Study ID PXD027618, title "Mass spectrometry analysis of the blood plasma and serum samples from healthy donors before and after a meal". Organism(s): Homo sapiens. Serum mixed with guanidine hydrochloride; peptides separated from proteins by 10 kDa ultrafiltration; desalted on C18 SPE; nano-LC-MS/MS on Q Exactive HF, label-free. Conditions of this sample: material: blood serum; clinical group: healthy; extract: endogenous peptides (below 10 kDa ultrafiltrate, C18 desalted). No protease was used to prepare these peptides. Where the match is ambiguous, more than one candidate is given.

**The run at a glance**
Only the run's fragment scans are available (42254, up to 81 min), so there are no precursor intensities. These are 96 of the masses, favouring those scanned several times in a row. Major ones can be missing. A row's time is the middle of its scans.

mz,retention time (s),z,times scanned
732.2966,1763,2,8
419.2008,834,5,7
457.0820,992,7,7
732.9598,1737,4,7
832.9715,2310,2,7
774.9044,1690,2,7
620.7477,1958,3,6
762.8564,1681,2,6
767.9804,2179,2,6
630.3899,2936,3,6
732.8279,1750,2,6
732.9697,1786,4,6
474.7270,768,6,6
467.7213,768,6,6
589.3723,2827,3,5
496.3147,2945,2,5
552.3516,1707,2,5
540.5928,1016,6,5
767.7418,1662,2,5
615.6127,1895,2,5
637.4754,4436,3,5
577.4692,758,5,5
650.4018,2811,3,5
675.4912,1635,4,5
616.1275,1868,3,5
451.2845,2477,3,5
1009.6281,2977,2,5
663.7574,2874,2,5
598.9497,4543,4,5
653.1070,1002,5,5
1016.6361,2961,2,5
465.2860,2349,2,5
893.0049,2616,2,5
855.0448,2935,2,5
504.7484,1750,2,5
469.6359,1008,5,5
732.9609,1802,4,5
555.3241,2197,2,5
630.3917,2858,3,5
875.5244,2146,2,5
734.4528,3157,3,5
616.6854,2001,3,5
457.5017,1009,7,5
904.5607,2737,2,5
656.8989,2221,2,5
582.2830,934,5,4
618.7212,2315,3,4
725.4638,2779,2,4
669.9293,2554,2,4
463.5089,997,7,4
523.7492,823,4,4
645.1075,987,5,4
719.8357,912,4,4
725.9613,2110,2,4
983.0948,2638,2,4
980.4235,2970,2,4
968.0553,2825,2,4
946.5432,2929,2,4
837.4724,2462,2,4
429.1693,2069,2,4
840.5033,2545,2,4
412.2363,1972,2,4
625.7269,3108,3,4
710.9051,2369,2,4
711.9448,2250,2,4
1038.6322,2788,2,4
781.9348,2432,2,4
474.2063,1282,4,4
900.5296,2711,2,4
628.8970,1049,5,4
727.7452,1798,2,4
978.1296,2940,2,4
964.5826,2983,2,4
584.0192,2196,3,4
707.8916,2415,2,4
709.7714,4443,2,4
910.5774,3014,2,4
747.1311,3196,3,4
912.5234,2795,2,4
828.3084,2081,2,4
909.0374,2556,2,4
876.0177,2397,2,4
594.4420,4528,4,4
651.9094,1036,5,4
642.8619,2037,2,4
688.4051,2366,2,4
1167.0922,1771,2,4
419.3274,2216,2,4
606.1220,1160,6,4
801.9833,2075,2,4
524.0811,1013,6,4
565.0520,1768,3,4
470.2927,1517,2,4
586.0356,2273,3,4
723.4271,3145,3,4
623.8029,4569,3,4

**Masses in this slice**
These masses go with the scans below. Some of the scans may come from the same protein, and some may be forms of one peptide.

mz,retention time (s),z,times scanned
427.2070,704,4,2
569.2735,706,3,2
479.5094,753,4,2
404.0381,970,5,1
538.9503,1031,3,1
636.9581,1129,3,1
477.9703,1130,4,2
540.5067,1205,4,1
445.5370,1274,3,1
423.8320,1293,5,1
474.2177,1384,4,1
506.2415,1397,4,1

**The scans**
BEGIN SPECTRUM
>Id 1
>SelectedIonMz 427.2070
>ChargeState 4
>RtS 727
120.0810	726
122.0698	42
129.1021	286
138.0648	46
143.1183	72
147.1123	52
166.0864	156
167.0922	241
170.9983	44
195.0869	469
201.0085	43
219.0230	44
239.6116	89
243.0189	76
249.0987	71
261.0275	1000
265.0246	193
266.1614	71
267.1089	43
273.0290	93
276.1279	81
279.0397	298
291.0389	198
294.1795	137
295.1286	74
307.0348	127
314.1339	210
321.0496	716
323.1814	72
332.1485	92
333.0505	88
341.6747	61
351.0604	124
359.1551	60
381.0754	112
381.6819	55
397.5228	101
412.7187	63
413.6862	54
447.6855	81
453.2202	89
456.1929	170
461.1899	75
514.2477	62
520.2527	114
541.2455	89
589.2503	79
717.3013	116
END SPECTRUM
Rank 1: HGHEQQHGLGHGHKF - firm, 99%
Source protein: Kininogen-1 (KNG1, P01042)
Fragment matches: y1 at 166.0864 | y2 at 294.1795 | y6^2+ at 341.6747 | b2 at 195.0869 | b3 at 332.1485 | b4 at 461.1899 | b5 at 589.2503 | b5^2+ at 295.1286 | b6 at 717.3013 | b6^2+ at 359.1551 | b8^2+ at 456.1929 | b10^2+ at 541.2455 | b14^3+ at 514.2477 | b3-H2O at 314.1339 | b8-NH3^2+ at 447.6855 | a2 at 167.0922 | internal GHK at 323.1814 | imm F at 120.0810

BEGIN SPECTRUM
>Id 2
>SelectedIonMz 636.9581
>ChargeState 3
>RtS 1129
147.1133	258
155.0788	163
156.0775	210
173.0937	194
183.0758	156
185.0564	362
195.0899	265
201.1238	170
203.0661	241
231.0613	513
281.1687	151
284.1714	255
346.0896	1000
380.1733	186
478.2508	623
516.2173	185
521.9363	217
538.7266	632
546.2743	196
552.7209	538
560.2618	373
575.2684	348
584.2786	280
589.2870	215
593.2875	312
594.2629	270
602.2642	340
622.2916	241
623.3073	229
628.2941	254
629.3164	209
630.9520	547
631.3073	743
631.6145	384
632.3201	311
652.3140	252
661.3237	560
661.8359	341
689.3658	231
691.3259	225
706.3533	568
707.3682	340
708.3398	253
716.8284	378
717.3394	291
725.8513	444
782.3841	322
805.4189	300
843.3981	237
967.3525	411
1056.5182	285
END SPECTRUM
Rank 1: DDDLEHQGGHVLDHGHK - firm, 99%
Source protein: Kininogen-1 (KNG1, P01042)
Fragment matches: y1 at 147.1133 | y2 at 284.1714 | y4 at 478.2508 | y5 at 593.2875 | y6 at 706.3533 | y7 at 805.4189 | y10 at 1056.5182 | y12^2+ at 661.3237 | y13^2+ at 725.8513 | y14^2+ at 782.3841 | b2 at 231.0613 | b3 at 346.0896 | b10^2+ at 552.7209 | b11^2+ at 602.2642 | y5-H2O at 575.2684 | y11-NH3^2+ at 584.2786 | y12-H2O^2+ at 652.3140 | y13-NH3^2+ at 717.3394 | a2 at 203.0661 | prec-H2O^3+ at 630.9520

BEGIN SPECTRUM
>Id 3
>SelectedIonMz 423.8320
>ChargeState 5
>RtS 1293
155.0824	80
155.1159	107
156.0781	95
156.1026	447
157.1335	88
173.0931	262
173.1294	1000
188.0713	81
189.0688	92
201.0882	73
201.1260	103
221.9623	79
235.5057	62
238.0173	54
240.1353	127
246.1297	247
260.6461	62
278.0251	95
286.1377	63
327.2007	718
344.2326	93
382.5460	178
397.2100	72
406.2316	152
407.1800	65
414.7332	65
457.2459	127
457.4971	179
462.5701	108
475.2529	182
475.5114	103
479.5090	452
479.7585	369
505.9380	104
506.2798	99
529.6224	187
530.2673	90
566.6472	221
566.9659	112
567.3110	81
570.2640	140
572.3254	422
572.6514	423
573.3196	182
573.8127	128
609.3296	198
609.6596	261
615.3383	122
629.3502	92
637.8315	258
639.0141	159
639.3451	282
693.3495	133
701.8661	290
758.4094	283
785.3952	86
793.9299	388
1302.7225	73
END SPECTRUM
Rank 1: TVAEKALQEYRKKHREE - firm, 99%
Source protein: Clusterin (CLU, P10909)
Fragment matches: y4 at 570.2640 | y8^2+ at 573.3196 | y8^3+ at 382.5460 | y9^2+ at 637.8315 | y10^2+ at 701.8661 | y11^2+ at 758.4094 | y11^3+ at 505.9380 | y12^2+ at 793.9299 | y12^3+ at 529.6224 | y13^3+ at 572.3254 | y14^3+ at 615.3383 | y15^3+ at 639.0141 | b2 at 201.1260 | y10-NH3^2+ at 693.3495 | y12-NH3^2+ at 785.3952 | a2 at 173.1294 | y15^3+ 13C at 639.3451

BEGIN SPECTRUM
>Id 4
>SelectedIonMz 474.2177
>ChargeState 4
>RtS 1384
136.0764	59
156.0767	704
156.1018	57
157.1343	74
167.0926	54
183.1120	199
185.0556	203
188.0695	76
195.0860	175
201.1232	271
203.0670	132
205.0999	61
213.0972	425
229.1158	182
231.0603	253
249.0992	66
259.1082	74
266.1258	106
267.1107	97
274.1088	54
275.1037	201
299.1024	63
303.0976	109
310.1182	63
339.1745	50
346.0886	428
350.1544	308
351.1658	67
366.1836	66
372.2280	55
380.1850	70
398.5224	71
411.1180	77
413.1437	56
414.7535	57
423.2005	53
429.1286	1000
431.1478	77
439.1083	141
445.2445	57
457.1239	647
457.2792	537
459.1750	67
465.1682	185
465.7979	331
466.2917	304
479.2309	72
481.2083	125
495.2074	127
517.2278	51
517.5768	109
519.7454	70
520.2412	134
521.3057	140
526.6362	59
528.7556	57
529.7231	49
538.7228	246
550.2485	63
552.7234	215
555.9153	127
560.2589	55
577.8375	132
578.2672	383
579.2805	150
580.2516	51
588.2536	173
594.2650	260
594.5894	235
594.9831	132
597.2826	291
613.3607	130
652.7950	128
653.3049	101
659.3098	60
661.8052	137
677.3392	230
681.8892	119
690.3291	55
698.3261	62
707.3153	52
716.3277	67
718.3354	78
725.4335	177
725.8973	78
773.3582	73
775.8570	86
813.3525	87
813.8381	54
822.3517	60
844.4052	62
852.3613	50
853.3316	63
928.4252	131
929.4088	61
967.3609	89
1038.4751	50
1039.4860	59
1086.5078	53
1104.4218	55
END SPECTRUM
Rank 1: LDDDLEHQGGHVLDHGH - firm, 99%
Source protein: Kininogen-1 (KNG1, P01042)
Fragment matches: y1 at 156.0767 | y2 at 213.0972 | y3 at 350.1544 | y5 at 578.2672 | y6 at 677.3392 | y6^2+ at 339.1745 | y9 at 928.4252 | y10^2+ at 528.7556 | y11^2+ at 597.2826 | y11^3+ at 398.5224 | y12^2+ at 661.8052 | y13^2+ at 718.3354 | y13^3+ at 479.2309 | y14^2+ at 775.8570 | y14^3+ at 517.5768 | y15^3+ at 555.9153 | y16^3+ at 594.2650 | b2 at 229.1158 | b4 at 459.1750 | y2-H2O at 195.0860 | y5-H2O at 560.2589 | y10-H2O at 1038.4751 | y10-NH3 at 1039.4860 | y10-H2O^2+ at 519.7454 | y10-NH3^2+ at 520.2412 | y12-H2O^2+ at 652.7950 | a2 at 201.1232 | internal DDD at 346.0886 | internal LDHG at 423.2005

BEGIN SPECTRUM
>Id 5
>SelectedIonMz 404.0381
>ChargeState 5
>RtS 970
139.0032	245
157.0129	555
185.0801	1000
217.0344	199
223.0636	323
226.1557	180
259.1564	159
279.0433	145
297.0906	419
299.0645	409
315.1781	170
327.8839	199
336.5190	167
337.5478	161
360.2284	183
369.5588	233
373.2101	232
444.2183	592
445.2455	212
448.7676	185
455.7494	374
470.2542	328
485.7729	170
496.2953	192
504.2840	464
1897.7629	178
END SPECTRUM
Rank 1: RGTEPKVKLPPKSQPPEK - good, 90%
Source protein: Procollagen C-endopeptidase enhancer 1 (PCOLCE, Q15113)
Fragment matches: y3 at 373.2101 | y4 at 470.2542 | y8^2+ at 455.7494 | y9^2+ at 504.2840 | y9^3+ at 336.5190 | b3 at 315.1781 | b4 at 444.2183 | b8^2+ at 448.7676 | b10^3+ at 369.5588

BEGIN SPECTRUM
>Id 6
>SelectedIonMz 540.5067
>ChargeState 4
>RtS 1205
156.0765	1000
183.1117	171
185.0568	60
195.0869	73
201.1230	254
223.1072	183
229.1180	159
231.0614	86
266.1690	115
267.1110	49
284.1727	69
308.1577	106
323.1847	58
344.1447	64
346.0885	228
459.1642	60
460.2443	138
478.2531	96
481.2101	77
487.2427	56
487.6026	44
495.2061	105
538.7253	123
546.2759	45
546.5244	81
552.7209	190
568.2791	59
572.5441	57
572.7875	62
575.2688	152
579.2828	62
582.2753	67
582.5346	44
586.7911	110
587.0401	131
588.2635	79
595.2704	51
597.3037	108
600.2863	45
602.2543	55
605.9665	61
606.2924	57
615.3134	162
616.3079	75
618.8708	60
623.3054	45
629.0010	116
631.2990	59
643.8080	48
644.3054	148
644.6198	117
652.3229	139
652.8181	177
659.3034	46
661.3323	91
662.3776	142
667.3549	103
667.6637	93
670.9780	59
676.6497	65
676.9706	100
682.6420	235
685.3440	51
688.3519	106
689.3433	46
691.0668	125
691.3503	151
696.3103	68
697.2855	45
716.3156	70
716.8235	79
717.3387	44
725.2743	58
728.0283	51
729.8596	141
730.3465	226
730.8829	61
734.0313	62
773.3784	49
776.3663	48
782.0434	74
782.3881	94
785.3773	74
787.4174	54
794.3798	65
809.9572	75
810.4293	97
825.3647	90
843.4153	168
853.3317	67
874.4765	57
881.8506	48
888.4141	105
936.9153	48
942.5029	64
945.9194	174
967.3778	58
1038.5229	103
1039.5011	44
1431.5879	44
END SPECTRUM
Against scan 4, the neutral mass is about 265.16 Da heavier. Recurring here: that scan's b2, b4 and y1. Shifted by that mass, divided by the ion's charge: scan 4's y2 to 478.2531 (y4 here), y3 to 615.3134 (y5 here), y5 to 843.4153 (y7 here), y6 to 942.5029 (y8 here), y10^2+ to 661.3323 (y12^2+ here).
Rank 1: LDDDLEHQGGHVLDHGHKH - firm, 99%
Source protein: Kininogen-1 (KNG1, P01042)
Fragment matches: y1 at 156.0765 | y2 at 284.1727 | y4 at 478.2531 | y5 at 615.3134 | y5^2+ at 308.1577 | y6 at 730.3465 | y7 at 843.4153 | y8 at 942.5029 | y11^2+ at 597.3037 | y12^2+ at 661.3323 | y13^2+ at 729.8596 | y14^2+ at 794.3798 | y16^3+ at 605.9665 | y17^3+ at 644.3054 | y18^3+ at 682.6420 | b2 at 229.1180 | b3 at 344.1447 | b4 at 459.1642 | y4-H2O at 460.2443 | y12-H2O^2+ at 652.3229 | y12-NH3^2+ at 652.8181 | y14-H2O^2+ at 785.3773 | a2 at 201.1230 | internal GHK at 323.1847 | internal DDD at 346.0885

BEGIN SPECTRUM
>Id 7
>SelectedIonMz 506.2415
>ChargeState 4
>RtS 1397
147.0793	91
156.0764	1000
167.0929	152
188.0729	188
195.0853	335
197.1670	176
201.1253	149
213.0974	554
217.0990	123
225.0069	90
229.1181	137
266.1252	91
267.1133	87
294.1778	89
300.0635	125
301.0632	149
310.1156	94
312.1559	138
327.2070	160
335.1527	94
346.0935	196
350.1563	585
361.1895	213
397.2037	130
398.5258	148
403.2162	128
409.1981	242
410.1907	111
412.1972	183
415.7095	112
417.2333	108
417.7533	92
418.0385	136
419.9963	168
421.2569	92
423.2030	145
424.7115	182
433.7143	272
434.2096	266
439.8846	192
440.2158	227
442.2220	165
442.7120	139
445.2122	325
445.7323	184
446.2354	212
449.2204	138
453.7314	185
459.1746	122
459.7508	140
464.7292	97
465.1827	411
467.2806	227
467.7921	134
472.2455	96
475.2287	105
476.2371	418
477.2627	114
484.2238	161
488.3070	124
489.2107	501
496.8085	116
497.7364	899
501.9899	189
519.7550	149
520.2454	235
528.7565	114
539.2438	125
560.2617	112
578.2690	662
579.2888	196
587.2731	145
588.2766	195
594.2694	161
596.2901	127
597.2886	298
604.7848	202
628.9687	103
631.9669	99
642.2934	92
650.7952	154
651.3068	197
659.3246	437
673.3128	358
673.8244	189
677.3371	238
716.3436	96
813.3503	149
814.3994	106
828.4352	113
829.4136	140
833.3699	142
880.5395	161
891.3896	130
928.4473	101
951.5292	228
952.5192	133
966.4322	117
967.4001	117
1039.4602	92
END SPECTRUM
Against scan 4, the neutral mass is about 128.10 Da heavier. The peaks in common include that scan's y2, y3, y5, y6, y10^2+, y11^2+, y11^3+ and y16^3+. Moved by the same mass: that scan's b4 to 587.2731 (b5 here).
Rank 1: KLDDDLEHQGGHVLDHGH - firm, 99%
Source protein: Kininogen-1 (KNG1, P01042)
Fragment matches: y1 at 156.0764 | y2 at 213.0974 | y3 at 350.1563 | y4 at 465.1827 | y5 at 578.2690 | y6 at 677.3371 | y7 at 814.3994 | y9 at 928.4473 | y9^2+ at 464.7292 | y10^2+ at 528.7565 | y11^2+ at 597.2886 | y11^3+ at 398.5258 | y15^2+ at 833.3699 | y16^3+ at 594.2694 | y17^3+ at 631.9669 | b4 at 472.2455 | b5 at 587.2731 | b7 at 829.4136 | b11^2+ at 604.7848 | b12^2+ at 673.3128 | b12^3+ at 449.2204 | y5-H2O at 560.2617 | y6-H2O at 659.3246 | y10-NH3 at 1039.4602 | y10-H2O^2+ at 519.7550 | y10-NH3^2+ at 520.2454 | y11-H2O^2+ at 588.2766 | b8-NH3^2+ at 475.2287 | b9-NH3^2+ at 539.2438 | prec-NH3^4+ at 501.9899 | internal DHG at 310.1156 | internal LDHG at 423.2030 | internal LDDD at 459.1746

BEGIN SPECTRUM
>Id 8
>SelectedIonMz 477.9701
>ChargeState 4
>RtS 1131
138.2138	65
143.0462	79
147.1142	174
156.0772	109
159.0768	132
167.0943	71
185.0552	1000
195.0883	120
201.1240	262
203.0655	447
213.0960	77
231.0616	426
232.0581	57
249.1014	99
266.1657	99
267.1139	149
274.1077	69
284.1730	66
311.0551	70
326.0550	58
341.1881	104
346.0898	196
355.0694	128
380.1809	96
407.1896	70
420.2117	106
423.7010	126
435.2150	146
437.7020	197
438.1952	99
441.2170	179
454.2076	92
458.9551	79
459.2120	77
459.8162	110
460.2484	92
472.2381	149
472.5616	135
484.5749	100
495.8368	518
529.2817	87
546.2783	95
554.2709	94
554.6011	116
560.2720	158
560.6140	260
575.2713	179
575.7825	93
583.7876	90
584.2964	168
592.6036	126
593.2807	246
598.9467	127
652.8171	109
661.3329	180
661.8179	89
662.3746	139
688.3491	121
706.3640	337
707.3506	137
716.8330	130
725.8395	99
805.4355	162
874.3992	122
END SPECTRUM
Same neutral mass as scan 2, in a different charge state and at about the same time. Recurring here: that scan's b3, y1, y2, y5, y6, y7, y12^2+ and y13^2+.
Rank 1: DDDLEHQGGHVLDHGHK - firm, 99%
Source protein: Kininogen-1 (KNG1, P01042)
Fragment matches: y1 at 147.1142 | y2 at 284.1730 | y3 at 341.1881 | y5 at 593.2807 | y6 at 706.3640 | y7 at 805.4355 | y12^2+ at 661.3329 | y12^3+ at 441.2170 | y13^2+ at 725.8395 | y15^3+ at 560.2720 | b2 at 231.0616 | b3 at 346.0898 | y5-H2O at 575.2713 | y6-H2O at 688.3491 | y11-H2O^2+ at 583.7876 | y11-NH3^2+ at 584.2964 | y12-NH3^2+ at 652.8171 | y13-H2O^2+ at 716.8330 | a2 at 203.0655

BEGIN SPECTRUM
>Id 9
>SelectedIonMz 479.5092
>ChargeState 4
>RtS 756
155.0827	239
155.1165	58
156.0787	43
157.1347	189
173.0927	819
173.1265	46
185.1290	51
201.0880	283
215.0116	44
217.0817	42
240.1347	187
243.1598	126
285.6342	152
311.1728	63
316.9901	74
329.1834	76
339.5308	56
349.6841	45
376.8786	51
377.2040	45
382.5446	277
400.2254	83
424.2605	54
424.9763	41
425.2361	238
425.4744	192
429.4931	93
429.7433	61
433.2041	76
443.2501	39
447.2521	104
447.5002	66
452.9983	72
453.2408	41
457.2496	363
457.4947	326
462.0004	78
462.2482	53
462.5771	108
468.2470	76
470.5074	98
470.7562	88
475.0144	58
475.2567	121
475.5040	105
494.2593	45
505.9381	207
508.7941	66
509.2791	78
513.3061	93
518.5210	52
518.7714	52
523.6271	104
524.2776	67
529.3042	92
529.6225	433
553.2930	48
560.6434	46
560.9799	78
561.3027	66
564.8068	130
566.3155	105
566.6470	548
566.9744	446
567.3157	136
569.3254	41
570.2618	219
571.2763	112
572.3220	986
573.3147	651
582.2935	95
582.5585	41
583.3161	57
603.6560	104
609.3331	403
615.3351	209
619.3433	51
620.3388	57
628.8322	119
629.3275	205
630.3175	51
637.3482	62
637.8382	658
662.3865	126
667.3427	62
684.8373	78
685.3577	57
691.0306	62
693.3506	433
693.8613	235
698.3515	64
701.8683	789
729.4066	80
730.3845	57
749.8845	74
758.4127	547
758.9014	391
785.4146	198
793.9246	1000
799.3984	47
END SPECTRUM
Relative to scan 3, the neutral mass is about 200.12 Da lighter. Shared peaks include scan 3's y9^2+, y10^2+, y11^2+, y11^3+, y12^2+, y12^3+, y13^3+ and y14^3+.
Rank 1: AEKALQEYRKKHREE - firm, 99%
Source protein: Clusterin (CLU, P10909)
Fragment matches: y3 at 433.2041 | y4 at 570.2618 | y4^2+ at 285.6342 | y5 at 698.3515 | y5^2+ at 349.6841 | y8^2+ at 573.3147 | y8^3+ at 382.5446 | y9^2+ at 637.8382 | y10^2+ at 701.8683 | y10^3+ at 468.2470 | y11^2+ at 758.4127 | y11^3+ at 505.9381 | y12^2+ at 793.9246 | y12^3+ at 529.6225 | y13^3+ at 572.3220 | y13^4+ at 429.4931 | y14^3+ at 615.3351 | b2 at 201.0880 | b3 at 329.1834 | b4 at 400.2254 | b5 at 513.3061 | b10^2+ at 609.3331 | y8-NH3^2+ at 564.8068 | y9-H2O^2+ at 628.8322 | y9-NH3^2+ at 629.3275 | y10-NH3^2+ at 693.3506 | y11-NH3^2+ at 749.8845 | y12-NH3^2+ at 785.4146 | b3-H2O at 311.1728 | a2 at 173.0927 | prec-H2O^4+ at 475.0144 | prec-NH3^4+ at 475.2567 | internal AL-CO at 157.1347 | internal AL at 185.1290 | y13^4+ 13C at 429.7433 | prec-NH3^4+ 13C at 475.5040

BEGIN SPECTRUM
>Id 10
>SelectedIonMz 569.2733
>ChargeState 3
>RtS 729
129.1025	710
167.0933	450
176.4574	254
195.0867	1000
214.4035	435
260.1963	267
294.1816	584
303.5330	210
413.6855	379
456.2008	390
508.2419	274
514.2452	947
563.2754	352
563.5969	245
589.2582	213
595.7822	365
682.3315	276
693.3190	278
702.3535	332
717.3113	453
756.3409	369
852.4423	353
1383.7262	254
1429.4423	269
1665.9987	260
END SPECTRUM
Same neutral mass as scan 1, at another charge and at about the same time. Recurring here: scan 1's b2, b5, b6, b8^2+ and y2.
Rank 1: HGHEQQHGLGHGHKF - firm, 99%
Source protein: Kininogen-1 (KNG1, P01042)
Fragment matches: y2 at 294.1816 | y6 at 682.3315 | y8 at 852.4423 | b2 at 195.0867 | b5 at 589.2582 | b6 at 717.3113 | b8^2+ at 456.2008 | a2 at 167.0933 | prec-H2O^3+ at 563.2754 | prec-NH3^3+ at 563.5969

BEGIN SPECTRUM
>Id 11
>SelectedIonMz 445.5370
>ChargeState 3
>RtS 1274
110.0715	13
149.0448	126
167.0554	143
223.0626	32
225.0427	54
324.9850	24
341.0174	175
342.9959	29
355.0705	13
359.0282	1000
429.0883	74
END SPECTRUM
Rank 1: LDDDLEHQGGHV - tentative, 60%
Source protein: Kininogen-1 (KNG1, P01042), if the peptide is right
Fragment matches: imm H at 110.0715

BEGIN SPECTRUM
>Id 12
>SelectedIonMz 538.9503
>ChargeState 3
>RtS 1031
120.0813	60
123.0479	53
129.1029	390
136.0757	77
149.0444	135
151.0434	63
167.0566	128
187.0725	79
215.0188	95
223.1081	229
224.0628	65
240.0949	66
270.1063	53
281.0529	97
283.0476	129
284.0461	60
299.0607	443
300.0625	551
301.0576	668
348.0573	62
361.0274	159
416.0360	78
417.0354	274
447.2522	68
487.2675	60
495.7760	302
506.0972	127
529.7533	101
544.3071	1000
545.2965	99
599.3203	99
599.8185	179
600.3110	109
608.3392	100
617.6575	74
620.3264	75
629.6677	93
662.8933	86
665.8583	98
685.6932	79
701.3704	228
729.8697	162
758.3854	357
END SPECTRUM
Rank 1: VGGGEQPPPAPAPRRE - good, 90%
Source protein: Xylosyltransferase 1 (XYLT1, Q86Y38)
Fragment matches: y8^2+ at 447.2522 | y9^2+ at 495.7760 | y10^2+ at 544.3071 | y11^2+ at 608.3392 | y13^2+ at 701.3704 | y14^2+ at 729.8697 | y15^2+ at 758.3854 | y9-NH3^2+ at 487.2675 | y11-H2O^2+ at 599.3203 | y11-NH3^2+ at 599.8185 | a2 at 129.1029

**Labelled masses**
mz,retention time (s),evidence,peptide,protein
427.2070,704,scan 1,HGHEQQHGLGHGHKF,KNG1
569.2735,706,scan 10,HGHEQQHGLGHGHKF,KNG1
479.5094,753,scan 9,AEKALQEYRKKHREE,CLU
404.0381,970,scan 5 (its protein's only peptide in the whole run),RGTEPKVKLPPKSQPPEK,PCOLCE (rests on one peptide)
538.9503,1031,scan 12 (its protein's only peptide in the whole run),VGGGEQPPPAPAPRRE,XYLT1 (rests on one peptide)
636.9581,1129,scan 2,DDDLEHQGGHVLDHGHK,KNG1
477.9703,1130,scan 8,DDDLEHQGGHVLDHGHK,KNG1
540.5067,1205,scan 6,LDDDLEHQGGHVLDHGHKH,KNG1
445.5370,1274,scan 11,LDDDLEHQGGHV (uncertain),"KNG1, if the peptide is right"
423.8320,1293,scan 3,TVAEKALQEYRKKHREE,CLU
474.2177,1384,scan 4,LDDDLEHQGGHVLDHGH,KNG1
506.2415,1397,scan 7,KLDDDLEHQGGHVLDHGH,KNG1

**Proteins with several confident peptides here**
- Scans 1, 2, 4, 6, 7, 8 and 10: 5 peptides of Kininogen-1 (KNG1, P01042). These scans cover residues 463-497 of its 644 residues. Scan 11 may belong here too.
- Scans 3 and 9: 2 peptides of Clusterin (CLU, P10909). These scans cover residues 433-449 of its 449 residues.